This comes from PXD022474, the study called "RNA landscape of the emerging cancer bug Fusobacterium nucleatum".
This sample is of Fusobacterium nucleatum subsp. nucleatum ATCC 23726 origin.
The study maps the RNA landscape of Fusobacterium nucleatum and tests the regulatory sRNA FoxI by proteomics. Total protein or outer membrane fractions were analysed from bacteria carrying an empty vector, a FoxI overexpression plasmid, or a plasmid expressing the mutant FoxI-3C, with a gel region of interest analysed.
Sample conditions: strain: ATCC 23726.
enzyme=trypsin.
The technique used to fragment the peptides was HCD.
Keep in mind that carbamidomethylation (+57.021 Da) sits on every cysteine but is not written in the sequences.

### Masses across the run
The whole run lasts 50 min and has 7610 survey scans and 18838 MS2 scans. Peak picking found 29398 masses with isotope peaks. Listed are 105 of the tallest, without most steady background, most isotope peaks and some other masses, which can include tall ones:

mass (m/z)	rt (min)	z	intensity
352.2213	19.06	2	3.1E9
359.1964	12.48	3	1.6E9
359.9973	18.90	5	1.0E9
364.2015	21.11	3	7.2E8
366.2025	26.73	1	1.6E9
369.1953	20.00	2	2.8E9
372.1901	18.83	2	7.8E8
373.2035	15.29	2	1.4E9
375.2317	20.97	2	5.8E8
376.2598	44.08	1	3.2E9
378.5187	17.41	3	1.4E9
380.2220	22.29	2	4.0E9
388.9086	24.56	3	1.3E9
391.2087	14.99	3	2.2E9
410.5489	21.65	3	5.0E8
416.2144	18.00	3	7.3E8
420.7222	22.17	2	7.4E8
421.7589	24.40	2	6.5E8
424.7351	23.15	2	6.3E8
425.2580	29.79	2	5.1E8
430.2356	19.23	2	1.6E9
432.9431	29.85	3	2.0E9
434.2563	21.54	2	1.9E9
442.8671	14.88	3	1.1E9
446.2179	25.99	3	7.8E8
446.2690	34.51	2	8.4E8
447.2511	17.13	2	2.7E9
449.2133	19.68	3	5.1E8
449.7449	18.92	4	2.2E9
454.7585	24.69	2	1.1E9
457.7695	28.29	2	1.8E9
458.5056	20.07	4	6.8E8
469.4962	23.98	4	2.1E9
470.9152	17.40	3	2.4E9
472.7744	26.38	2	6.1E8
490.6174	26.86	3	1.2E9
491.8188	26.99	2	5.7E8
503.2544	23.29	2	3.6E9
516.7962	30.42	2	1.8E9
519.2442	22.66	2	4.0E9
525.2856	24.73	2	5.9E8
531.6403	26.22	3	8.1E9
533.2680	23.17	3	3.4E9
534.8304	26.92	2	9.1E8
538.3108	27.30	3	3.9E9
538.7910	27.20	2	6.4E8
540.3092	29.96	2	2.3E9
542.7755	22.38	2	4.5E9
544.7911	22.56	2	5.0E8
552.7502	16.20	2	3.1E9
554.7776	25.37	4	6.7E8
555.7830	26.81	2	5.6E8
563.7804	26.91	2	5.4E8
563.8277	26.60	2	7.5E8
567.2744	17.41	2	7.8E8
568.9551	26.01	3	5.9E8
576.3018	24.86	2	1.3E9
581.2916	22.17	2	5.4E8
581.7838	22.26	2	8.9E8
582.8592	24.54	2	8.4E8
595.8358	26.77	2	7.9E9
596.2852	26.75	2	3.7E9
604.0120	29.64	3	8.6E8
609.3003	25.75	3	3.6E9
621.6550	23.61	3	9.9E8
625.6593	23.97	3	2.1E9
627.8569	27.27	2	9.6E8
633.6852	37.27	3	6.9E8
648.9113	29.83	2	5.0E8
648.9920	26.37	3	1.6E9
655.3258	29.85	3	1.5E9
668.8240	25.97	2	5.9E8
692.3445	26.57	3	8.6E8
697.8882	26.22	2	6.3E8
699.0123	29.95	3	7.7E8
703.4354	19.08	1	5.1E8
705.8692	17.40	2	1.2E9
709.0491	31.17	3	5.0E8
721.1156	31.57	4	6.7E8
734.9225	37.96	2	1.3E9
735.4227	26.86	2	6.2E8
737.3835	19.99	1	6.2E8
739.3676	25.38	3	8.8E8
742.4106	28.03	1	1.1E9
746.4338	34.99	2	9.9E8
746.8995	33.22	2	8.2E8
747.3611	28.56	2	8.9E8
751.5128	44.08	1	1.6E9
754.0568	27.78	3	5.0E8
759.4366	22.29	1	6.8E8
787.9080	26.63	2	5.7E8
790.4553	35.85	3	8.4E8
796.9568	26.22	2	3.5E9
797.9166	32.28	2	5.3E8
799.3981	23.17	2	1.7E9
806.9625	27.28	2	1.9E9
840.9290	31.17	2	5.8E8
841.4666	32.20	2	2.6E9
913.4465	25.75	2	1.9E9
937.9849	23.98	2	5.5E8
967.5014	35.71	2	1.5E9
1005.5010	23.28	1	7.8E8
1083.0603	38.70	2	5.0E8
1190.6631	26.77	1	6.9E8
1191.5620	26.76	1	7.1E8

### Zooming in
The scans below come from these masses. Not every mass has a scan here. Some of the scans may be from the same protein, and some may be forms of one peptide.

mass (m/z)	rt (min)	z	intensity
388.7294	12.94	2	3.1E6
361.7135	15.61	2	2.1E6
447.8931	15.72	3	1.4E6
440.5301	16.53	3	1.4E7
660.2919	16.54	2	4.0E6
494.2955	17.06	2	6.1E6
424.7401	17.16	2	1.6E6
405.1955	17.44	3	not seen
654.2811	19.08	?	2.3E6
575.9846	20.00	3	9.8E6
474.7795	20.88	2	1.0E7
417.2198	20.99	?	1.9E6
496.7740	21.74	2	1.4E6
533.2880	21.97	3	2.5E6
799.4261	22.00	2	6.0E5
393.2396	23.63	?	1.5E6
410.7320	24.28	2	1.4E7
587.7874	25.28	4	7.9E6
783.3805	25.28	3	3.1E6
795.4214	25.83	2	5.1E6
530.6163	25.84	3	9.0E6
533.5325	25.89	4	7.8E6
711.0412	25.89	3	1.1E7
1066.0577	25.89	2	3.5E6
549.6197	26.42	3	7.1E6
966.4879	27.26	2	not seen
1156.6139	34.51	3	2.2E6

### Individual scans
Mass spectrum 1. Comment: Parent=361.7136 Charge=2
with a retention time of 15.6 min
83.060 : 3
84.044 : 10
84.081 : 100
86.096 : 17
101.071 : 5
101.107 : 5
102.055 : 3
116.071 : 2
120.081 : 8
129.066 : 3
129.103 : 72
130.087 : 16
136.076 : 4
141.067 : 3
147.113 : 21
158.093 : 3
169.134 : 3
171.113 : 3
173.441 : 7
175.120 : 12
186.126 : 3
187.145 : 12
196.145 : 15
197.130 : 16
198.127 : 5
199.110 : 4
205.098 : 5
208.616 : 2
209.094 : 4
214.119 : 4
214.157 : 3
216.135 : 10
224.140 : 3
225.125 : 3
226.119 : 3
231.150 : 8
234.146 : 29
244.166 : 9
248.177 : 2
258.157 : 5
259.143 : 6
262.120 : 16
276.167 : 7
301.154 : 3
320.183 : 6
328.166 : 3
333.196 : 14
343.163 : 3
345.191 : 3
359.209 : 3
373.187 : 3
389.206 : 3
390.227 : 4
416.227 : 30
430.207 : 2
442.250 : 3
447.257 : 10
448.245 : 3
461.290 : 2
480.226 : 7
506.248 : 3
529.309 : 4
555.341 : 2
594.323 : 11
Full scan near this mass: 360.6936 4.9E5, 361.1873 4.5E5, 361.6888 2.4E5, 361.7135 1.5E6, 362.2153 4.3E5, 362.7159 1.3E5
Explained peaks: y1 +K = 147.113 | y2 +S = 234.146 | y4 +GV = 390.227 | y5 +G = 447.257 | y6 +F = 594.323 | b2 +KF = 276.167 | b3 +G = 333.196 | y1-H2O = 129.103 | y1-NH3 = 130.087 | y2-H2O = 216.135 | b2-H2O = 258.157 | b2-NH3 = 259.143 | b4-NH3 = 373.187 | a1 = 101.107 | a2 = 248.177 | internal GGV = 214.119 | internal FGG = 262.120 | K-NH3 immonium = 84.081 | F immonium = 120.081
Rank 1: KFGGVSK
Probability: 0.98

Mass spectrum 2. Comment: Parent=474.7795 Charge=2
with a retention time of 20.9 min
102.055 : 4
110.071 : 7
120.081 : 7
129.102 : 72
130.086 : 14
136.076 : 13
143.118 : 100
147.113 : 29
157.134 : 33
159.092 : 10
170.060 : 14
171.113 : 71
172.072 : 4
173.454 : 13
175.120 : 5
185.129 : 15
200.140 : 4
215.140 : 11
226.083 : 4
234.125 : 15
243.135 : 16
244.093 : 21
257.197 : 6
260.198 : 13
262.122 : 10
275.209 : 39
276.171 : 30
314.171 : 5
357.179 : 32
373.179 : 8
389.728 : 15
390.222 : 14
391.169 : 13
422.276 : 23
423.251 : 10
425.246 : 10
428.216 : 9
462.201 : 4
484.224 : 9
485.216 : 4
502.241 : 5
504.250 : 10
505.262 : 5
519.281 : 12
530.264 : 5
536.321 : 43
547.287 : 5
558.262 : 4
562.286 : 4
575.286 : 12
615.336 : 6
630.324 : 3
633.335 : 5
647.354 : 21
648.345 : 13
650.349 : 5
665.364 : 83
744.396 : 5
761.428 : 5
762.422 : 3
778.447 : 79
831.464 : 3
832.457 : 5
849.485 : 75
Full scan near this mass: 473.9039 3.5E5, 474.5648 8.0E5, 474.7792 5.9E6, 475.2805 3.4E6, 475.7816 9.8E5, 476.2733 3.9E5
Explained peaks: y1 +K = 147.113 | y2 +K = 275.209 | y3 +F = 422.276 | y4 +N = 536.321 | y5 +E = 665.364 | y6 +I = 778.447 | y6 2+ = 389.728 | y7 +A = 849.485 | y7 2+ = 425.246 | b2 +VA = 171.113 | y1-H2O = 129.102 | y1-NH3 = 130.086 | y2-H2O = 257.197 | y5-H2O = 647.354 | y6-NH3 = 761.428 | y7-NH3 = 832.457 | a2 = 143.118 | internal AI-CO = 157.134 | internal AI = 185.129 | internal IE-CO = 215.140 | internal EN-H2O = 226.083 | internal NF-CO = 234.125 | internal IE = 243.135 | internal EN = 244.093 | internal NF = 262.122 | internal FK = 276.171 | internal AIE = 314.171 | internal IEN = 357.179 | internal AIEN = 428.216 | internal IENF = 504.250 | E immonium = 102.055 | F immonium = 120.081
Rank 1: VAIENFKK
Probability: 0.99

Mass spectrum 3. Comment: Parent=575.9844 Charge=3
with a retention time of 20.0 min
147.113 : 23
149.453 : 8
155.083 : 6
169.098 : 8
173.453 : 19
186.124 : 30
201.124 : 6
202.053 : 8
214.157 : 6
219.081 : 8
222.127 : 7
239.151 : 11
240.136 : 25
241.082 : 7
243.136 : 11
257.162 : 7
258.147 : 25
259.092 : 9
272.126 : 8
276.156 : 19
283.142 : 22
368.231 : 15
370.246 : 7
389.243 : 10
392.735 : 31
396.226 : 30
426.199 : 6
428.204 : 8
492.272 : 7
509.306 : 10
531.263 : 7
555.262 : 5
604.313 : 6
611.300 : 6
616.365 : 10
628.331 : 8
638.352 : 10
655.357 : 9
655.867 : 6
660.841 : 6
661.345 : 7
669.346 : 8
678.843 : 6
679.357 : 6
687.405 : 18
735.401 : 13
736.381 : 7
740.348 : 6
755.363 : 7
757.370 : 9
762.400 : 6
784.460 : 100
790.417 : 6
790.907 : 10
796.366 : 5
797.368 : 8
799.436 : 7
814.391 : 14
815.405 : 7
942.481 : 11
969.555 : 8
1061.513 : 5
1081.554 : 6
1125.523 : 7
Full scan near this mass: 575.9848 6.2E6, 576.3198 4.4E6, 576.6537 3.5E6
Explained peaks: y1 +K = 147.113 | y2 +E = 276.156 | y3 +I = 389.243 | y5 +NI = 616.365 | y6 +A = 687.405 | y7 +P = 784.460 | y7 2+ = 392.735 | y9 +GK = 969.555 | y12 2+ +EEE = 678.843 | y13 2+ +L = 735.401 | y14 2+ +Q = 799.436 | b2 +KQ = 257.162 | b3 +L = 370.246 | b5 +EE = 628.331 | b6 +E = 757.370 | b7 +G = 814.391 | b8 +K = 942.481 | b12 2+ = 669.346 | b14 2+ +IE = 790.417 | y2-H2O = 258.147 | y14-NH3 2+ = 790.907 | b2-H2O = 239.151 | b2-NH3 = 240.136 | b5-NH3 = 611.300 | b6-NH3 = 740.348 | b7-NH3 = 797.368 | b11-NH3 2+ = 604.313 | b12-NH3 2+ = 660.841 | internal PA = 169.098 | internal GK = 186.124 | internal EE-H2O = 241.082 | internal LE = 243.136 | internal EE = 259.092 | internal PAN = 283.142 | internal PANI = 396.226 | internal PANII = 509.306 | internal PANIIE = 638.352 | b12-NH3 2+ isotope = 661.345
Rank 1: KQLEEEGKPANIIEK
Probability: 0.99

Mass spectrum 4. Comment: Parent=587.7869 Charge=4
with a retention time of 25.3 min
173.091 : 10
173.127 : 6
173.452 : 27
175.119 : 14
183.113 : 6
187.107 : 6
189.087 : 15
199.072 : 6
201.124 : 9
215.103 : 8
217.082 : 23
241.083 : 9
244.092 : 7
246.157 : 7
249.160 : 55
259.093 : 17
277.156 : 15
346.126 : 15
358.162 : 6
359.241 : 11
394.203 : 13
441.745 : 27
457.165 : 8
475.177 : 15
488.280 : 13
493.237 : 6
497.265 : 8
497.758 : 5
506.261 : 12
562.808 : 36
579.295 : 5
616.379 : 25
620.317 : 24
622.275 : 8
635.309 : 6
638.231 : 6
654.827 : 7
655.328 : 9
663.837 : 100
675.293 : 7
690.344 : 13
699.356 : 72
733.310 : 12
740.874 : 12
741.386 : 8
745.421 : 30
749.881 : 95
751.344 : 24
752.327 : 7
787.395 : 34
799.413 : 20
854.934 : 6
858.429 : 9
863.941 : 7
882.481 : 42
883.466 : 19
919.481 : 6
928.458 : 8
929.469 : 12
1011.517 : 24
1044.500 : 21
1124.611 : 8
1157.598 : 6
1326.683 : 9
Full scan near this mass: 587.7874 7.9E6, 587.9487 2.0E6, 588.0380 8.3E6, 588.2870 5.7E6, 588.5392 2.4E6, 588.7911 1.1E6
Explained peaks: y1 +R = 175.119 | y2 +A = 246.157 | y3 +I = 359.241 | y4 +E = 488.280 | y5 +K = 616.379 | y6 +E = 745.421 | y7 +H = 882.481 | y7 2+ = 441.745 | y8 +E = 1011.517 | y8 2+ = 506.261 | y9 +L = 1124.611 | y9 2+ = 562.808 | y10 2+ +D = 620.317 | y11 +S = 1326.683 | y11 2+ = 663.837 | y12 2+ +A = 699.356 | y13 2+ +T = 749.881 | y14 2+ +V = 799.413 | y15 2+ +E = 863.941 | y16 2+ +E = 928.458 | b2 +YL = 277.156 | b4 +SE = 493.237 | b5 +E = 622.275 | y8-H2O 2+ = 497.265 | y8-NH3 2+ = 497.758 | y11-H2O 2+ = 654.827 | y11-NH3 2+ = 655.328 | y12-H2O 2+ = 690.344 | y13-H2O 2+ = 740.874 | y15-H2O 2+ = 854.934 | b6-H2O = 733.310 | a2 = 249.160 | internal TA = 173.091 | internal LS-CO = 173.127 | internal LS-H2O = 183.113 | internal SE-CO = 189.087 | internal SE-H2O = 199.072 | internal LS = 201.124 | internal SE = 217.082 | internal EE-H2O = 241.083 | internal EE = 259.093 | internal SEE = 346.126 | internal EEV = 358.162
Rank 1: YLSEEEVTASDLEHEKEIAR
Probability: 0.99

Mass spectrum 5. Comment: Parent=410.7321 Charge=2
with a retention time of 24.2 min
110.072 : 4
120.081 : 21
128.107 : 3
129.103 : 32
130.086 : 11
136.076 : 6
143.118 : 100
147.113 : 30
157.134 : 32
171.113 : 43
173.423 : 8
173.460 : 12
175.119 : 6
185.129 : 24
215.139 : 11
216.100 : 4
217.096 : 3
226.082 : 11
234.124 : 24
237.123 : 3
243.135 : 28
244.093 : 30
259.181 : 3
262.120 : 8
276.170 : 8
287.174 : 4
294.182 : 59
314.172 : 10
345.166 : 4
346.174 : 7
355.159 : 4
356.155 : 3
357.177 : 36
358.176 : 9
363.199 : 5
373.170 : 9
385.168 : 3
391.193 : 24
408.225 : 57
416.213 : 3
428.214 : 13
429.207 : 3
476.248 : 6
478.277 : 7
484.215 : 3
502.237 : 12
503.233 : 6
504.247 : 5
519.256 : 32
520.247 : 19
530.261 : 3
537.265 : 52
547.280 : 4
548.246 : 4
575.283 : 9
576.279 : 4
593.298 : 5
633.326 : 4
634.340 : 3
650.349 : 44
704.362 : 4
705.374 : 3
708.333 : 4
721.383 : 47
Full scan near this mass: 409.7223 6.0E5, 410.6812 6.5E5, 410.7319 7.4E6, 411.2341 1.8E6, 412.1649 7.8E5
Compared with scan 2, this peptide measures about 128.09 Da lighter. Recurring here: scan 2's b2 and y1. Moved by the same mass: that scan's y3 to 294.182 (y2 here), y4 to 408.225 (y3 here), y5 to 537.265 (y4 here), y6 to 650.349 (y5 here), y7 to 721.383 (y6 here).
Explained peaks: y1 +K = 147.113 | y2 +F = 294.182 | y3 +N = 408.225 | y4 +E = 537.265 | y5 +I = 650.349 | y6 +A = 721.383 | b2 +VA = 171.113 | y1-H2O = 129.103 | y1-NH3 = 130.086 | y2-H2O = 276.170 | y3-NH3 = 391.193 | y4-H2O = 519.256 | y4-NH3 = 520.247 | y5-NH3 = 633.326 | y6-NH3 = 704.362 | a2 = 143.118 | internal AI-CO = 157.134 | internal AI = 185.129 | internal IE-CO = 215.139 | internal EN-CO = 216.100 | internal EN-H2O = 226.082 | internal NF-CO = 234.124 | internal IE = 243.135 | internal EN = 244.093 | internal NF = 262.120 | internal AIE = 314.172 | internal IEN = 357.177 | internal AIEN = 428.214 | internal IENF = 504.247 | F immonium = 120.081
Rank 1: VAIENFK
Probability: 0.99

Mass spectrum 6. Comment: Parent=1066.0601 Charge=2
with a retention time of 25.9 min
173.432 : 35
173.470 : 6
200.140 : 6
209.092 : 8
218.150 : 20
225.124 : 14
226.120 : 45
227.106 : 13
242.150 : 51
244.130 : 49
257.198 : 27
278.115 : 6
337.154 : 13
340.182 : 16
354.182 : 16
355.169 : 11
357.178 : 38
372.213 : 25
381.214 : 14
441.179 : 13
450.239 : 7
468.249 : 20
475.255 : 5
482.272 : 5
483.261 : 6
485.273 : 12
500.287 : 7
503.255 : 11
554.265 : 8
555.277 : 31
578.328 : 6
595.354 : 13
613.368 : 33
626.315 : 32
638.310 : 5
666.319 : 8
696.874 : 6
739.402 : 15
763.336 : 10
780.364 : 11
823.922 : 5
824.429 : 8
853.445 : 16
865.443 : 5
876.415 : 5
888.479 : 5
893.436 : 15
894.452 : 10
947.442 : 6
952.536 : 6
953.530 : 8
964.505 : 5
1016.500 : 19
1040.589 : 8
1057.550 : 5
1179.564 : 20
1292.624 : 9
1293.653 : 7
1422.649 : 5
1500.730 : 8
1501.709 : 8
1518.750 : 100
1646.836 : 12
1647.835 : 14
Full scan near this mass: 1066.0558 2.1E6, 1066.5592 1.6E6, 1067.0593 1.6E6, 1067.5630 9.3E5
Explained peaks: y2 +AK = 218.150 | y3 +Y = 381.214 | y4 +S = 468.249 | y5 +S = 555.277 | y6 +A = 626.315 | y7 +I = 739.402 | y8 +N = 853.445 | y9 +Y = 1016.500 | y10 +Y = 1179.564 | y13 +PEI = 1518.750 | y14 +K = 1646.836 | y14 2+ = 823.922 | b2 +IQ = 242.150 | b3 +D = 357.178 | b4 +K = 485.273 | b5 +K = 613.368 | b8 +PEI = 952.536 | b11 2+ +YYN = 696.874 | y2-H2O = 200.140 | y4-H2O = 450.239 | y11-NH3 2+ = 638.310 | y13-H2O = 1500.730 | y13-NH3 = 1501.709 | b2-NH3 = 225.124 | b5-H2O = 595.354 | precursor-NH3 2+ = 1057.550 | internal DK = 244.130 | internal KK = 257.198 | internal YN = 278.115 | internal YYN = 441.179 | internal QDKK = 500.287 | internal PEIY = 503.255 | internal IYYN = 554.265 | y14 2+ isotope = 824.429 | y14 isotope = 1647.835
Rank 1: IQDKKPEIYYNIASSYAK
Probability: 0.99

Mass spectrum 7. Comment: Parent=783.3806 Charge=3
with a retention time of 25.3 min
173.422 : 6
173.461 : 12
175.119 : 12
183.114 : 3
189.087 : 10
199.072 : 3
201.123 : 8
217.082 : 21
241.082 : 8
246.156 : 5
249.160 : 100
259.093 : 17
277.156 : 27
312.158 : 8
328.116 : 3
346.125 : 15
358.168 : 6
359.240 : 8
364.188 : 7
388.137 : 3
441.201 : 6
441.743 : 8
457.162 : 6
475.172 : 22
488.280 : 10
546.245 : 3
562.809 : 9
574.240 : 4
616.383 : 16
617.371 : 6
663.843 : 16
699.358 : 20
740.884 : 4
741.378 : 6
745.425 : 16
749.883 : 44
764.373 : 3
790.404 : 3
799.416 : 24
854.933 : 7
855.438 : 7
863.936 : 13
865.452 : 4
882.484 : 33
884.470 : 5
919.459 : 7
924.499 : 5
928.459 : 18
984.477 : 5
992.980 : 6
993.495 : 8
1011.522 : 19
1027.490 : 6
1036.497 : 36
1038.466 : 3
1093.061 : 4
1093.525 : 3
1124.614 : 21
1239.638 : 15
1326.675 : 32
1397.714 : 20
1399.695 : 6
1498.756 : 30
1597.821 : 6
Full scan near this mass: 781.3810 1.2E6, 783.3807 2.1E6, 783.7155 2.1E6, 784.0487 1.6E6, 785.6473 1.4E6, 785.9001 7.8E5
The same neutral mass as scan 4, in a different charge state and at about the same time. The peaks in common include scan 4's y9 2+, y11, y11 2+, y12 2+, y13 2+, y14 2+, y15 2+ and y16 2+.
Explained peaks: y1 +R = 175.119 | y2 +A = 246.156 | y3 +I = 359.240 | y4 +E = 488.280 | y5 +K = 616.383 | y6 +E = 745.425 | y7 +H = 882.484 | y7 2+ = 441.743 | y8 +E = 1011.522 | y9 +L = 1124.614 | y9 2+ = 562.809 | y10 +D = 1239.638 | y11 +S = 1326.675 | y11 2+ = 663.843 | y12 +A = 1397.714 | y12 2+ = 699.358 | y13 +T = 1498.756 | y13 2+ = 749.883 | y14 +V = 1597.821 | y14 2+ = 799.416 | y15 2+ +E = 863.936 | y16 2+ +E = 928.459 | y17 2+ +E = 992.980 | y18 2+ +S = 1036.497 | b2 +YL = 277.156 | b3 +S = 364.188 | y7-NH3 = 865.452 | y13-H2O 2+ = 740.884 | y13-NH3 2+ = 741.378 | y14-H2O 2+ = 790.404 | y15-H2O 2+ = 854.933 | y16-H2O 2+ = 919.459 | y17-NH3 2+ = 984.477 | y18-H2O 2+ = 1027.490 | a2 = 249.160 | internal LS-H2O = 183.114 | internal SE-CO = 189.087 | internal SE-H2O = 199.072 | internal LS = 201.123 | internal SE = 217.082 | internal EE-H2O = 241.082 | internal EE = 259.093 | internal SEE-H2O = 328.116 | internal SEE = 346.125 | internal EEE = 388.137 | internal SEEE = 475.172 | y15-H2O 2+ isotope = 855.438
Rank 1: YLSEEEVTASDLEHEKEIAR
Probability: 0.99

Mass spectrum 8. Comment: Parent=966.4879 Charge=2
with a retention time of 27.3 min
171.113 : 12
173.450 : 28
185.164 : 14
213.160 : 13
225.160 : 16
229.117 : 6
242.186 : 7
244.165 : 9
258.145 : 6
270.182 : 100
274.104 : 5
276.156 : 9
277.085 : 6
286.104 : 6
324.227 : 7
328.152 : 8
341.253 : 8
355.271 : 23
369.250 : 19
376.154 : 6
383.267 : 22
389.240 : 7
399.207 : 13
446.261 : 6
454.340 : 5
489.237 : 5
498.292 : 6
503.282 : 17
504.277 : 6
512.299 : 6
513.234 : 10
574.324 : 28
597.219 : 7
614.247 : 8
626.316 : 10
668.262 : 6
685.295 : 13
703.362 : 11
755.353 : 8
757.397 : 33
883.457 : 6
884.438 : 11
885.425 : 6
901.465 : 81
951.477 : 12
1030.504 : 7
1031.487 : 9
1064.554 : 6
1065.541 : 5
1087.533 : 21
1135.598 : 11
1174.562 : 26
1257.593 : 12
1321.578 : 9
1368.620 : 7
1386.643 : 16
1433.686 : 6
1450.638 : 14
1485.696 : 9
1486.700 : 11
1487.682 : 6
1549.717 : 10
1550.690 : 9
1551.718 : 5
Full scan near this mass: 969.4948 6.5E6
Explained peaks: y2 +EK = 276.156 | y3 +L = 389.240 | y4 +N = 503.282 | y5 +A = 574.324 | y6 +E = 703.362 | y8 +PT = 901.465 | y9 +E = 1030.504 | y10 +G = 1087.533 | y11 +S = 1174.562 | y13 +EM[+15.9949] = 1450.638 | y14 +V = 1549.717 | b2 +LG = 171.113 | b3 +V = 270.182 | b4 +I = 383.267 | y2-H2O = 258.145 | y8-H2O = 883.457 | y12-CH4SO = 1257.593 | y13-CH4SO = 1386.643 | a3 = 242.186 | a4 = 355.271 | internal VI-CO = 185.164 | internal VI = 213.160 | internal VE = 229.117 | internal SGE = 274.104 | internal EM[+15.9949] = 277.085 | internal EPT = 328.152 | internal GVIV = 369.250 | internal VEM[+15.9949] = 376.154 | internal IVEM[+15.9949] = 489.237 | internal PTEAN = 513.234 | internal PTEANL = 626.316
Rank 1: LGVIVEM[+15.9949]SGEPTEANLEK
Probability: 0.99

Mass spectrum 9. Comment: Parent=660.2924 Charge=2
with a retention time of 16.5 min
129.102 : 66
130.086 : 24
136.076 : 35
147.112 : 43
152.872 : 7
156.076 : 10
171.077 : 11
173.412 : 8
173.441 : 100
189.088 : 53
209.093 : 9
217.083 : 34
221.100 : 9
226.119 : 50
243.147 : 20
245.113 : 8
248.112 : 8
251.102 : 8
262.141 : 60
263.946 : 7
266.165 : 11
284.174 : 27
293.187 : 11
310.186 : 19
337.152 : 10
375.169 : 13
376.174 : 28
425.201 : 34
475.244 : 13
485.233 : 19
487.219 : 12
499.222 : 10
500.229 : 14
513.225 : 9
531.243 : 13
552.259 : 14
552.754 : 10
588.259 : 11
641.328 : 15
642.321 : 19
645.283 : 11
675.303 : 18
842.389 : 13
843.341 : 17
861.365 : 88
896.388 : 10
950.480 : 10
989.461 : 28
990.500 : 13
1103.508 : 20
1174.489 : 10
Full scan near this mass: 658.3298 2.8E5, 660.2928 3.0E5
Explained peaks: y1 +K = 147.112 | y2 +D = 262.141 | y3 +Y = 425.201 | y4 +Y = 588.259 | y5 +S = 675.303 | y7 +GE = 861.365 | y8 +K = 989.461 | y9 +N = 1103.508 | y9 2+ = 552.259 | b2 +SE = 217.083 | b6 = 645.283 | y1-H2O = 129.102 | y1-NH3 = 130.086 | y2-NH3 = 245.113 | y7-H2O = 843.341 | b5-NH3 = 499.222 | a2 = 189.088 | internal NK = 243.147 | internal SY = 251.102 | Y immonium = 136.076
Rank 1: SENKGESYYDK
Probability: 0.99

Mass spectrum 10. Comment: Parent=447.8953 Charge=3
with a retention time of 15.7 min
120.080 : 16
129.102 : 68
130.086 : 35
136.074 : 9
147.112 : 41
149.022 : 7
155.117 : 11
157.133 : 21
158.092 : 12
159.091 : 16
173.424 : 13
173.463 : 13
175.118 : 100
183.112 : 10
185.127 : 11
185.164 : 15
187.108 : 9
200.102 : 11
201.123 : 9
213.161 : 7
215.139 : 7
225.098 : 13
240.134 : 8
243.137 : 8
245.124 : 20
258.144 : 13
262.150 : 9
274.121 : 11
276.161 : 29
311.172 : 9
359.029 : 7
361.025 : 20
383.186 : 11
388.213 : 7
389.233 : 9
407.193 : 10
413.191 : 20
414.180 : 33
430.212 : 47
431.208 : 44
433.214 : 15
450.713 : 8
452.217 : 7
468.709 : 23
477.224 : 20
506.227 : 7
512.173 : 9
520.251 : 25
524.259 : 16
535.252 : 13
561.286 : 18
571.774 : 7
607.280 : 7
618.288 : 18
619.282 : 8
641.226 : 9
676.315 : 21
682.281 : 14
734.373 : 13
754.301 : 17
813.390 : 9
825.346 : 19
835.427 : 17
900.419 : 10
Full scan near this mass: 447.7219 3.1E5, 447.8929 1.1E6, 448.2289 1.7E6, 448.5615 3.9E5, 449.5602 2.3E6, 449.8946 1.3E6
Explained peaks: y1 +K = 147.112 | y2 +E = 276.161 | y3 +I = 389.233 | y5 +GD = 561.286 | y6 +D = 676.315 | y7 +H = 813.390 | y7 2+ = 407.193 | y8 +S = 900.419 | y8 2+ = 450.713 | y10 2+ +LE = 571.774 | y11 2+ +A = 607.280 | b9 2+ = 477.224 | y1-H2O = 129.102 | y1-NH3 = 130.086 | y2-H2O = 258.144 | y9-H2O 2+ = 506.227 | b2-NH3 = 183.112 | b9-NH3 2+ = 468.709
Rank 1: KALESHDGDIEK
Probability: 0.99

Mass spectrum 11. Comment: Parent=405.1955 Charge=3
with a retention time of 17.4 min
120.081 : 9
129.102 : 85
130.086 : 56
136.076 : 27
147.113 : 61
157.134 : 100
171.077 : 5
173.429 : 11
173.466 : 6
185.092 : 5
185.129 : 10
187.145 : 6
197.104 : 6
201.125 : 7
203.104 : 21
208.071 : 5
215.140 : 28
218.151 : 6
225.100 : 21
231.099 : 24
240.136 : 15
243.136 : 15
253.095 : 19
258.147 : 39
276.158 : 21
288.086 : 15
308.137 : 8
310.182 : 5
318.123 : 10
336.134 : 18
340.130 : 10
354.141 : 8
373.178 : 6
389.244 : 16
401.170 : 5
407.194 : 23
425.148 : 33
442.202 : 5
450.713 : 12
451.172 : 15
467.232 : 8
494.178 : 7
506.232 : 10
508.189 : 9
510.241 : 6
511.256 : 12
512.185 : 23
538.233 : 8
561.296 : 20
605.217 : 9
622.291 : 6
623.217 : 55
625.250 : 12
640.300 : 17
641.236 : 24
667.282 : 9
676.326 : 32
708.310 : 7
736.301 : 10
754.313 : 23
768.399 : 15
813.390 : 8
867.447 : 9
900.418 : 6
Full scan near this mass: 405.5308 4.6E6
Relative to scan 10, the neutral mass is about 128.10 Da lighter. Shared peaks include scan 10's y1, y2, y5, y6, y7, y7 2+, y8 and y8 2+.
Explained peaks: y1 +K = 147.113 | y2 +E = 276.158 | y3 +I = 389.244 | y5 +GD = 561.296 | y6 +D = 676.326 | y7 +H = 813.390 | y7 2+ = 407.194 | y8 +S = 900.418 | y8 2+ = 450.713 | b2 +AL = 185.129 | y1-H2O = 129.102 | y1-NH3 = 130.086 | y2-H2O = 258.147 | y8-NH3 2+ = 442.202 | y9-H2O 2+ = 506.232 | a2 = 157.134 | internal DGD = 288.086 | internal SHD = 340.130 | internal DGDI = 401.170 | internal HDGD = 425.148 | internal LESH = 467.232
Rank 1: ALESHDGDIEK
Probability: 0.99

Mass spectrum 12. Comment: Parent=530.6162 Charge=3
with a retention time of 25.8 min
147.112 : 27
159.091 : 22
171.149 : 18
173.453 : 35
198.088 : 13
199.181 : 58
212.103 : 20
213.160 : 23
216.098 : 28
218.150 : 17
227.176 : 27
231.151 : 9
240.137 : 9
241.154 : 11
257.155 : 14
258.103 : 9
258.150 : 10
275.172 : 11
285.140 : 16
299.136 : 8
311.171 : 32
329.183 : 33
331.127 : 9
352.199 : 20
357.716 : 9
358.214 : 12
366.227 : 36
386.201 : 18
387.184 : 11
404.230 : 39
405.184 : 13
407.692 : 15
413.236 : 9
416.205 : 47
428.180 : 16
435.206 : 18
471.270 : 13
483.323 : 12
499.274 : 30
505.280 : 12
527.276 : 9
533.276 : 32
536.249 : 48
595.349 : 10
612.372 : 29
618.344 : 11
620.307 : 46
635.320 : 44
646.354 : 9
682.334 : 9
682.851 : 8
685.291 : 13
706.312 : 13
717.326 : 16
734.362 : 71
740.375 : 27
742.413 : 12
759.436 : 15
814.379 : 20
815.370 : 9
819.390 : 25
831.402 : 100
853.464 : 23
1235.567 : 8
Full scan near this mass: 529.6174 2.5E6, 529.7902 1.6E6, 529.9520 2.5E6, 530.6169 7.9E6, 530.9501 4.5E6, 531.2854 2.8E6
Explained peaks: y1 +K = 147.112 | y2 +A = 218.150 | y3 +W = 404.230 | y4 +E = 533.276 | y5 +S = 620.307 | y7 +PN = 831.402 | y7 2+ = 416.205 | y10 +QEF = 1235.567 | y11 2+ +K = 682.334 | b2 +LL = 227.176 | b4 +KQ = 483.323 | b5 +E = 612.372 | b6 +F = 759.436 | y6-NH3 = 717.326 | y7-NH3 = 814.379 | y7-NH3 2+ = 407.692 | b5-NH3 = 595.349 | b6-NH3 = 742.413 | a2 = 199.181 | internal PN = 212.103 | internal PNS = 299.136 | internal NSE = 331.127 | internal KQE = 386.201 | internal PNSE = 428.180 | internal PNSEWA = 685.291 | W immonium = 159.091
Rank 1: LLKQEFPNSEWAK
Probability: 0.99

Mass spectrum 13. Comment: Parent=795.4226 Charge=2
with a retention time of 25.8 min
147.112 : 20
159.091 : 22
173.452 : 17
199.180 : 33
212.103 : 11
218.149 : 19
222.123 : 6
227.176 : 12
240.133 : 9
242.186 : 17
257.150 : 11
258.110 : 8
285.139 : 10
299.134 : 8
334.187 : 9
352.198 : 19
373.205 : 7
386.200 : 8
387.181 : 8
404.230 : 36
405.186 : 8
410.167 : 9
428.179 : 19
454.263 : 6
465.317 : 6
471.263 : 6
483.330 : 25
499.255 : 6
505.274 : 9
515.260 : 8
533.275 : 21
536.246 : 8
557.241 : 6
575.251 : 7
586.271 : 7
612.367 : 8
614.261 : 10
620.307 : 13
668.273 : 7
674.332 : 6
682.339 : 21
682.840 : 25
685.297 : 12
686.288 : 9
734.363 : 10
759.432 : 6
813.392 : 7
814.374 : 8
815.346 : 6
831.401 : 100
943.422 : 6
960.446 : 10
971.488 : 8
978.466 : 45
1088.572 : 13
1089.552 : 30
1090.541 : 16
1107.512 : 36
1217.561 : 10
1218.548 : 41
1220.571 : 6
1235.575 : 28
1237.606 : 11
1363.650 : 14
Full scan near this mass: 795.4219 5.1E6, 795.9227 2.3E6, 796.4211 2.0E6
The same neutral mass as scan 12, in a different charge state and at about the same time. Recurring here: that scan's y1, y2, y3, y4, y5, y7, y10 and y11 2+.
Explained peaks: y1 +K = 147.112 | y2 +A = 218.149 | y3 +W = 404.230 | y4 +E = 533.275 | y5 +S = 620.307 | y7 +PN = 831.401 | y8 +F = 978.466 | y9 +E = 1107.512 | y10 +Q = 1235.575 | y11 +K = 1363.650 | y11 2+ = 682.339 | b2 +LL = 227.176 | b4 +KQ = 483.330 | b5 +E = 612.367 | b6 +F = 759.432 | y4-H2O = 515.260 | y7-H2O = 813.392 | y7-NH3 = 814.374 | y8-H2O = 960.446 | y10-H2O = 1217.561 | y10-NH3 = 1218.548 | b4-H2O = 465.317 | a2 = 199.180 | internal PN = 212.103 | internal LK = 242.186 | internal QE = 258.110 | internal PNS = 299.134 | internal PNSE = 428.179 | internal PNSEW = 614.261 | internal PNSEWA = 685.297 | W immonium = 159.091 | y11 2+ isotope = 682.840
Rank 1: LLKQEFPNSEWAK
Probability: 0.99

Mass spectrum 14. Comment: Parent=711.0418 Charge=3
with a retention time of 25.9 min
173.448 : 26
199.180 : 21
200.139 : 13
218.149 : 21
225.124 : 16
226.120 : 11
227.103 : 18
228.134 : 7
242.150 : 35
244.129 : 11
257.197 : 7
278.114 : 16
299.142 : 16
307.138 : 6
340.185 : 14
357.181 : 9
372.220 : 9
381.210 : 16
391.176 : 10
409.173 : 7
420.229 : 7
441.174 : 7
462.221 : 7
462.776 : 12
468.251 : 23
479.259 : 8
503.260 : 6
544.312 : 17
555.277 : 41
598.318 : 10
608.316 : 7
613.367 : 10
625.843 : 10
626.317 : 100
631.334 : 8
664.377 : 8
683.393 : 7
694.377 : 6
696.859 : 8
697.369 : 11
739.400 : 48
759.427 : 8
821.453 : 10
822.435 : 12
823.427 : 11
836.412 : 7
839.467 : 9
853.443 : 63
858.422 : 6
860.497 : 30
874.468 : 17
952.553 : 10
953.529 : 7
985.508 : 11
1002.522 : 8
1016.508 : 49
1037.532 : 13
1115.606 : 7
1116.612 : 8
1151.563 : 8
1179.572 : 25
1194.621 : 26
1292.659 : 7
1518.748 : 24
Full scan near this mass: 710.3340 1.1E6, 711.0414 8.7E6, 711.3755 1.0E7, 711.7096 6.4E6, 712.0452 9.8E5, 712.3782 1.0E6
The same neutral mass as scan 6, at another charge and at about the same time. Shared peaks include scan 6's y4, y5, y6, y7, y8, y9, y10 and y13.
Explained peaks: y2 +AK = 218.149 | y3 +Y = 381.210 | y4 +S = 468.251 | y5 +S = 555.277 | y6 +A = 626.317 | y7 +I = 739.400 | y8 +N = 853.443 | y9 +Y = 1016.508 | y10 +Y = 1179.572 | y11 +I = 1292.659 | y13 +PE = 1518.748 | b2 +IQ = 242.150 | b3 +D = 357.181 | b5 +KK = 613.367 | b7 +PE = 839.467 | b7 2+ = 420.229 | b8 +I = 952.553 | b9 +Y = 1115.606 | b11 2+ +YN = 696.859 | y2-H2O = 200.139 | y8-NH3 = 836.412 | b2-NH3 = 225.124 | b7-H2O = 821.453 | b7-NH3 = 822.435 | b10-NH3 2+ = 631.334 | b14-H2O 2+ = 823.427 | internal PE = 227.103 | internal NI = 228.134 | internal DK = 244.129 | internal KK = 257.197 | internal YN = 278.114 | internal PEI = 340.185 | internal ASSY = 409.173 | b9 isotope = 1116.612
Rank 1: IQDKKPEIYYNIASSYAK
Probability: 0.99

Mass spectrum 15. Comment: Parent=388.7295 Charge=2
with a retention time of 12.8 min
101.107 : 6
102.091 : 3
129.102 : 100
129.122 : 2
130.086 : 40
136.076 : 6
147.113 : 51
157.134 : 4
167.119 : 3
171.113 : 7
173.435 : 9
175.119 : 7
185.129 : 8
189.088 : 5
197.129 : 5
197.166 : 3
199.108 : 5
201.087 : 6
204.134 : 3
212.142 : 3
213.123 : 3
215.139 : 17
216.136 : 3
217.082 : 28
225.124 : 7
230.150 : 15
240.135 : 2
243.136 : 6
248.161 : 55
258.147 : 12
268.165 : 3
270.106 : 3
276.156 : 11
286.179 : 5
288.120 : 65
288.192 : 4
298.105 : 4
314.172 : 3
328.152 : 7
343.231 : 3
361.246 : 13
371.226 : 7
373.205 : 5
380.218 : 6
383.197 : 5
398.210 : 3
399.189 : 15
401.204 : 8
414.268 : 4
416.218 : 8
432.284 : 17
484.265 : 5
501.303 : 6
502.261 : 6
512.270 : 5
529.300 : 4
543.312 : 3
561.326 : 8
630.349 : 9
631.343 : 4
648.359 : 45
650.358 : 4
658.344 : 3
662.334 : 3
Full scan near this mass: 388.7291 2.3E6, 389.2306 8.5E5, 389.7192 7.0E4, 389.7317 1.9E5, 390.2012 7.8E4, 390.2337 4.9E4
Explained peaks: y1 +K = 147.113 | y2 +T = 248.161 | y3 +L = 361.246 | y4 +A = 432.284 | y5 +E = 561.326 | y6 +S = 648.359 | b2 +KS = 216.136 | b4 +EA = 416.218 | b5 +L = 529.300 | b6 +T = 630.349 | y1-H2O = 129.102 | y1-NH3 = 130.086 | y2-H2O = 230.150 | y4-H2O = 414.268 | y5-H2O = 543.312 | b2-NH3 = 199.108 | b3-NH3 = 328.152 | b4-NH3 = 399.189 | b5-NH3 = 512.270 | a1 = 101.107 | a5 = 501.303 | precursor-NH3 2+ = 380.218 | internal AL-CO = 157.134 | internal AL = 185.129 | internal SE-CO = 189.088 | internal LT-H2O = 197.129 | internal EA = 201.087 | internal LT = 215.139 | internal SE = 217.082 | internal ALT-H2O = 268.165 | internal ALT = 286.179 | internal SEA = 288.120 | internal EAL = 314.172 | internal SEAL = 401.204
Rank 1: KSEALTK
Probability: 0.99

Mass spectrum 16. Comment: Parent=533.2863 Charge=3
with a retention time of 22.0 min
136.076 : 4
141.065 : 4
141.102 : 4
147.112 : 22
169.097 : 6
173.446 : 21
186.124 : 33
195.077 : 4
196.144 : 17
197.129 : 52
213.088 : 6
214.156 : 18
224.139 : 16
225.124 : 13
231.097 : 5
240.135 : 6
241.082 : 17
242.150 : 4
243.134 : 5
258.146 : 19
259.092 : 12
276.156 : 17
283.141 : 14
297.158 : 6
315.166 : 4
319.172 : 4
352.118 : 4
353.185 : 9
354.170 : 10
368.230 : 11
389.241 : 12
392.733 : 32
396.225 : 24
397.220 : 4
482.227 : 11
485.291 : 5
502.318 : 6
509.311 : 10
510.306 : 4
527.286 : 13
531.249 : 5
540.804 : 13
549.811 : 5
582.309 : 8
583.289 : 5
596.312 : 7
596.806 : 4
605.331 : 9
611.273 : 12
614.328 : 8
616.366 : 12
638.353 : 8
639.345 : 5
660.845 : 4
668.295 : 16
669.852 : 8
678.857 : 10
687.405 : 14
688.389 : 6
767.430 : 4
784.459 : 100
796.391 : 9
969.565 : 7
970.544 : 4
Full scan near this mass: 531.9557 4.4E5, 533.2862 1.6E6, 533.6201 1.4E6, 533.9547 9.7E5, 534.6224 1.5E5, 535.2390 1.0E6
Compared with scan 3, this peptide measures about 128.09 Da lighter. Recurring here: that scan's y2, y3, y5, y6, y7, y7 2+, y9 and y12 2+. Moved by the same mass: that scan's b3 to 242.150 (b2 here).
Explained peaks: y1 +K = 147.112 | y2 +E = 276.156 | y3 +I = 389.241 | y4 +I = 502.318 | y5 +N = 616.366 | y6 +A = 687.405 | y7 +P = 784.459 | y7 2+ = 392.733 | y9 +GK = 969.565 | y9 2+ = 485.291 | y10 2+ +E = 549.811 | y11 2+ +E = 614.328 | y12 2+ +E = 678.857 | b2 +QL = 242.150 | y2-H2O = 258.146 | y7-NH3 = 767.430 | y10-H2O 2+ = 540.804 | y11-H2O 2+ = 605.331 | y12-H2O 2+ = 669.852 | b2-H2O = 224.139 | b2-NH3 = 225.124 | b3-H2O = 353.185 | b3-NH3 = 354.170 | b4-H2O = 482.227 | b5-H2O = 611.273 | b6-H2O = 668.295 | b7-H2O = 796.391 | b11-H2O 2+ = 596.312 | b11-NH3 2+ = 596.806 | a2 = 214.156 | precursor-H2O 3+ = 527.286 | internal PA-CO = 141.102 | internal PA = 169.097 | internal GK = 186.124 | internal EE-CO = 231.097 | internal EE-H2O = 241.082 | internal LE = 243.134 | internal EE = 259.092 | internal PAN = 283.141 | internal EGK-H2O = 297.158 | internal EGK = 315.166 | internal PANI = 396.225 | internal PANII = 509.311 | internal PANIIE = 638.353
Rank 1: QLEEEGKPANIIEK
Probability: 0.99

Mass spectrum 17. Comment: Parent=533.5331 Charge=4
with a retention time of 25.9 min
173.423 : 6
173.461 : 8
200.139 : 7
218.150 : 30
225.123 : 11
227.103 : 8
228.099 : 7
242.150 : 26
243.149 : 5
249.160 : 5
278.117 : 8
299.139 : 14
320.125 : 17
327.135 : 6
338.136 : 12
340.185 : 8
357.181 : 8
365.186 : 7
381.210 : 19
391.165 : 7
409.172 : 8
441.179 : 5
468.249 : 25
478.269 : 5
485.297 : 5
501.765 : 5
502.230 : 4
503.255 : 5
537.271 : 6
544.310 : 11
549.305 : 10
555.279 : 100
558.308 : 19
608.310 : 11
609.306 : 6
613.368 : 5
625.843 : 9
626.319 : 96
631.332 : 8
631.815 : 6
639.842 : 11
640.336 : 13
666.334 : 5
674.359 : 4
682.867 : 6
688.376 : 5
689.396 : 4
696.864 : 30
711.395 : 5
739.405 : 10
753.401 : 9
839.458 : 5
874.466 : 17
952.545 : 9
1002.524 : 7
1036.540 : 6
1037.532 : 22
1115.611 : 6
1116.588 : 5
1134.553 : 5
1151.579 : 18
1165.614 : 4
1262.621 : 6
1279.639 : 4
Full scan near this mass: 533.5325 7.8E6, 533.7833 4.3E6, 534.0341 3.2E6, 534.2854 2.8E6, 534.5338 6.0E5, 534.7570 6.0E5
Same neutral mass as scan 14, in a different charge state and at about the same time. Recurring here: scan 14's b9, b11 2+, y2, y3, y4, y5, y6 and y7.
Explained peaks: y2 +AK = 218.150 | y3 +Y = 381.210 | y4 +S = 468.249 | y5 +S = 555.279 | y6 +A = 626.319 | y7 +I = 739.405 | b2 +IQ = 242.150 | b3 +D = 357.181 | b5 +KK = 613.368 | b7 +PE = 839.458 | b8 +I = 952.545 | b9 +Y = 1115.611 | b9 2+ = 558.308 | b10 2+ +Y = 639.842 | b11 2+ +N = 696.864 | b12 2+ +I = 753.401 | y2-H2O = 200.139 | y5-H2O = 537.271 | y6-H2O = 608.310 | b2-NH3 = 225.123 | b9-H2O 2+ = 549.305 | b10-NH3 2+ = 631.332 | internal PE = 227.103 | internal YY-CO = 299.139 | internal SSY-H2O = 320.125 | internal YY = 327.135 | internal SSY = 338.136 | internal PEI = 340.185 | internal ASSY = 409.172 | internal YYN = 441.179
Rank 1: IQDKKPEIYYNIASSYAK
Probability: 0.99

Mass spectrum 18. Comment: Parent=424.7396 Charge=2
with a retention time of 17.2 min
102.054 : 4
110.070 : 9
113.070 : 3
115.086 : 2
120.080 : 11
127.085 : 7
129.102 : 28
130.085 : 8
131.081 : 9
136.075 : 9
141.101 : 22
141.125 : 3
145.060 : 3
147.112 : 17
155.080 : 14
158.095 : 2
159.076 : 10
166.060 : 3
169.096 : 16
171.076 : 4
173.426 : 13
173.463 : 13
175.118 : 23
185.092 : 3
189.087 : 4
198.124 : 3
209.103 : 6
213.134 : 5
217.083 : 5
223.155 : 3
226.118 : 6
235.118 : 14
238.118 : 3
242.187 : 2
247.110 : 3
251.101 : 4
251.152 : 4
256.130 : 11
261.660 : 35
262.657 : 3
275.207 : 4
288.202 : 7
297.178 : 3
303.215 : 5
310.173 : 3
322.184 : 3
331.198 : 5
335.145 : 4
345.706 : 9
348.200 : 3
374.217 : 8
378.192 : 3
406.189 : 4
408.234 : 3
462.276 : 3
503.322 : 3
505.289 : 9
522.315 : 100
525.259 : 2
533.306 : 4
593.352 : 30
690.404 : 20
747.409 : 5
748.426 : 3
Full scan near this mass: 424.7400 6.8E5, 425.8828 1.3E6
Explained peaks: y1 +R = 175.118 | y2 +I = 288.202 | y4 +PH = 522.315 | y4 2+ = 261.660 | y5 +A = 593.352 | y5 2+ = 297.178 | y6 +P = 690.404 | y6 2+ = 345.706 | y7 2+ +G = 374.217 | b2 +TG = 159.076 | b3 +P = 256.130 | y1-NH3 = 158.095 | y3-NH3 = 408.234 | y4-NH3 = 505.289 | b3-H2O = 238.118 | a2 = 131.081 | internal GP-CO = 127.085 | internal PA-CO = 141.101 | internal GP = 155.080 | internal PA = 169.096 | internal HI-CO = 223.155 | internal GPA = 226.118 | internal PH = 235.118 | internal HI = 251.152 | internal PHI = 348.200 | H immonium = 110.070
Rank 1: TGPAPHIR
Probability: 0.99

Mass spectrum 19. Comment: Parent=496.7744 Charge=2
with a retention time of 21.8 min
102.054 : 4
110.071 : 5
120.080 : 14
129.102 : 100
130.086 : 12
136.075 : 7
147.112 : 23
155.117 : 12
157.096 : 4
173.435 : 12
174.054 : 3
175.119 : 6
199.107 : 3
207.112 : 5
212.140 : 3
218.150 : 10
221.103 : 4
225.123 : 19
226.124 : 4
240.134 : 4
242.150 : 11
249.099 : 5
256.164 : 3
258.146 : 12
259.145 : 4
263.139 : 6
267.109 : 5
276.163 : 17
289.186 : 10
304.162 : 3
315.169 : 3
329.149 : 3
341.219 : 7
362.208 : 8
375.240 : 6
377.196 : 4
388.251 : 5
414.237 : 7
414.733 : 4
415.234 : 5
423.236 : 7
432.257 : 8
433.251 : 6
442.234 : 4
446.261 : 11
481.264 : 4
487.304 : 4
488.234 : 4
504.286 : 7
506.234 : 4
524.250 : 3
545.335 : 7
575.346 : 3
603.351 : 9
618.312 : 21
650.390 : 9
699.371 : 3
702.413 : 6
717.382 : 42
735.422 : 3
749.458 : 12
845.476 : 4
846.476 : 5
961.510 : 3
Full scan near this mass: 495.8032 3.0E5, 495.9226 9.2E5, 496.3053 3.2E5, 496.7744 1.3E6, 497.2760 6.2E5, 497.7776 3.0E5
Explained peaks: y1 +K = 147.112 | y4 +GIE = 446.261 | y6 +GD = 618.312 | y8 +KV = 845.476 | y8 2+ = 423.236 | b3 +FKV = 375.240 | b4 +G = 432.257 | b7 +DGI = 717.382 | y1-H2O = 129.102 | y1-NH3 = 130.086 | y2-H2O = 258.146 | y8-H2O 2+ = 414.237 | y8-NH3 2+ = 414.733 | b2-NH3 = 259.145 | b4-NH3 = 415.234 | b7-H2O = 699.371 | E immonium = 102.054 | F immonium = 120.080
Rank 1: FKVGDGIEK
Probability: 0.99

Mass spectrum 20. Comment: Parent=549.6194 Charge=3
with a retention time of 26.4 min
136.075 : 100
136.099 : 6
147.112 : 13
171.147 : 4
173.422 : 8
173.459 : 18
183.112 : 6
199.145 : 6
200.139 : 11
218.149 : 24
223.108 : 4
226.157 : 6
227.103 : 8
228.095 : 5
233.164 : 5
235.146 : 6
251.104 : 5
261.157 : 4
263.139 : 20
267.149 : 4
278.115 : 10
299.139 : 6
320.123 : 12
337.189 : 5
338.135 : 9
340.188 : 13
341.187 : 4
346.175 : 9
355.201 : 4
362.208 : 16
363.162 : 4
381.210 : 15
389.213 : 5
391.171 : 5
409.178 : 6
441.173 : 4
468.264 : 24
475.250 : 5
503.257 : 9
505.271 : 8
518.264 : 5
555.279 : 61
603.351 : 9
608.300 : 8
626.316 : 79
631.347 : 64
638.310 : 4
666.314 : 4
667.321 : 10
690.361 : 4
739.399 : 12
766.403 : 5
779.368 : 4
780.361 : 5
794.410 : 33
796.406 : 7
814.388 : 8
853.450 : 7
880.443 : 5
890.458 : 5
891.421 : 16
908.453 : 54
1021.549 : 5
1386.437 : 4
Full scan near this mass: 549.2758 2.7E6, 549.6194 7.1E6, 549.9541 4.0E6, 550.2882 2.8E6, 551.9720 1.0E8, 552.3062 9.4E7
Compared with scan 17, this peptide measures about 484.27 Da lighter. The peaks in common include scan 17's y2, y3, y5, y6 and y7. Moved by the same mass: that scan's b9 to 631.347 (b5 here).
Explained peaks: y1 +K = 147.112 | y2 +A = 218.149 | y3 +Y = 381.210 | y5 +SS = 555.279 | y6 +A = 626.316 | y7 +I = 739.399 | y8 +N = 853.450 | b2 +KP = 226.157 | b3 +E = 355.201 | b5 +IY = 631.347 | b6 +Y = 794.410 | b7 +N = 908.453 | b8 +I = 1021.549 | y2-H2O = 200.139 | y6-H2O = 608.300 | y11-NH3 2+ = 638.310 | b3-H2O = 337.189 | b7-H2O = 890.458 | b7-NH3 = 891.421 | a5 = 603.351 | internal SY-CO = 223.108 | internal PE = 227.103 | internal SY = 251.104 | internal YN = 278.115 | internal SSY-H2O = 320.123 | internal SSY = 338.135 | internal PEI = 340.188 | internal PEIYY = 666.314 | internal PEIYYN = 780.361 | Y immonium = 136.075
Rank 1: KPEIYYNIASSYAK
Probability: 0.99

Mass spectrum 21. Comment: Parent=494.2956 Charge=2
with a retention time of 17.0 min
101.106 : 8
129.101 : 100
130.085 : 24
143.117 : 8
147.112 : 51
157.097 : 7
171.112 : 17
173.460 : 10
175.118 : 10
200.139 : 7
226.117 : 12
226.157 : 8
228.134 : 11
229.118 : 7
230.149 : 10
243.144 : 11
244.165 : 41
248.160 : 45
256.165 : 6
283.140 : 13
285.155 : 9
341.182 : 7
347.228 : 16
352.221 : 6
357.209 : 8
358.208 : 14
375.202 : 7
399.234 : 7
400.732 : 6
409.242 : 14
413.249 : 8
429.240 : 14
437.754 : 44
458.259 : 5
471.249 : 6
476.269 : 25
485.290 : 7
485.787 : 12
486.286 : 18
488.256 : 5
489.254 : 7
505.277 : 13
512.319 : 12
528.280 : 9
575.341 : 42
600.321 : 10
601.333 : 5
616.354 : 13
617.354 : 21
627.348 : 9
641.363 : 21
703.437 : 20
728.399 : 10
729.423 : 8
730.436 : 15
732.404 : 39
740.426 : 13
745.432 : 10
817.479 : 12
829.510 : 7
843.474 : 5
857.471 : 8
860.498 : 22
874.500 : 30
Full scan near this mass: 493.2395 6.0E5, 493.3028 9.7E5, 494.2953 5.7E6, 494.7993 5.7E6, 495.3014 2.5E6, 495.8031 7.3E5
Explained peaks: y1 +K = 147.112 | y2 +T = 248.160 | y3 +V = 347.228 | y4 +E = 476.269 | y5 +V = 575.341 | y6 +K = 703.437 | y6 2+ = 352.221 | y7 +N = 817.479 | y7 2+ = 409.242 | y8 +G = 874.500 | y8 2+ = 437.754 | b2 +LG = 171.112 | b3 +N = 285.155 | b4 +K = 413.249 | b5 +V = 512.319 | b6 +E = 641.363 | b7 +V = 740.426 | y1-H2O = 129.101 | y1-NH3 = 130.085 | y2-H2O = 230.149 | y4-H2O = 458.259 | y7-NH3 2+ = 400.732 | y8-NH3 = 857.471 | y8-NH3 2+ = 429.240 | a2 = 143.117 | precursor-H2O 2+ = 485.290 | precursor-NH3 2+ = 485.787 | internal VE = 229.118 | internal NK = 243.144 | internal GNKV = 399.234 | K immonium = 101.106
Rank 1: LGNKVEVTK
Probability: 0.99
Another precursor seems to contribute: KKNIFNPK/2 at m/z 494.80, with y2 = 244.165 | y3 = 358.208 | y4 = 505.277 | y6 = 732.404 | b6 = 745.432 | y7 = 860.498

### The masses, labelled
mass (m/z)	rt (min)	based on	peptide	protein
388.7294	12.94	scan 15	KSEALTK	Lipoprotein (D5RD81)
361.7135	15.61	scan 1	KFGGVSK	rnfD
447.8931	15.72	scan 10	KALESHDGDIEK	tsf
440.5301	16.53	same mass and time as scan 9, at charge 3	SENKGESYYDK	Lipoprotein (D5RD81)
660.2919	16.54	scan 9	SENKGESYYDK	Lipoprotein (D5RD81)
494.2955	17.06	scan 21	LGNKVEVTK	Lipoprotein (D5RD81)
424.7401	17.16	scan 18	TGPAPHIR	rnfD
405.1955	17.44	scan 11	ALESHDGDIEK	tsf
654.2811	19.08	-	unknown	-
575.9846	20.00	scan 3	KQLEEEGKPANIIEK	tsf
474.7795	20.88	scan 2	VAIENFKK	Lipoprotein (D5RD81)
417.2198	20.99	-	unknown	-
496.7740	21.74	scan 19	FKVGDGIEK	tsf
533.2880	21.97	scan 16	QLEEEGKPANIIEK	tsf
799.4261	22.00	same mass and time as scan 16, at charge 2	QLEEEGKPANIIEK	tsf
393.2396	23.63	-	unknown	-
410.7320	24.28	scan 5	VAIENFK	Lipoprotein (D5RD81)
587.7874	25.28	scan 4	YLSEEEVTASDLEHEKEIAR	tsf
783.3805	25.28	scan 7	YLSEEEVTASDLEHEKEIAR	tsf
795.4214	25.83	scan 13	LLKQEFPNSEWAK	Lipoprotein (D5RD81)
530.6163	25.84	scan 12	LLKQEFPNSEWAK	Lipoprotein (D5RD81)
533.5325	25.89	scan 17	IQDKKPEIYYNIASSYAK	Lipoprotein (D5RD81)
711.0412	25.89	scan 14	IQDKKPEIYYNIASSYAK	Lipoprotein (D5RD81)
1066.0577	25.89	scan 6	IQDKKPEIYYNIASSYAK	Lipoprotein (D5RD81)
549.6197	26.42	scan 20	KPEIYYNIASSYAK	Lipoprotein (D5RD81)
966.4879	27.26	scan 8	LGVIVEM[+15.9949]SGEPTEANLEK	tsf
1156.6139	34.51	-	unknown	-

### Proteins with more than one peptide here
- Scans 1 and 18: 2 peptides of Ion-translocating oxidoreductase complex subunit D (rnfD, D5RF79). These scans cover residues 7-14 and 305-311 of its 314 residues.
- Scans 2, 5, 6, 9, 12, 13, 14, 15, 17, 20 and 21: 8 peptides of Lipoprotein (HMPREF0397_1166, D5RD81). These scans cover residues 330-340, 351-358, 365-391 and 395-414 of its 417 residues.
- Scans 3, 4, 7, 8, 10, 11, 16 and 19: 7 peptides of Elongation factor Ts (tsf, Q8R600). These scans cover residues 25-36, 164-181, 196-230 and 274-282 of its 297 residues.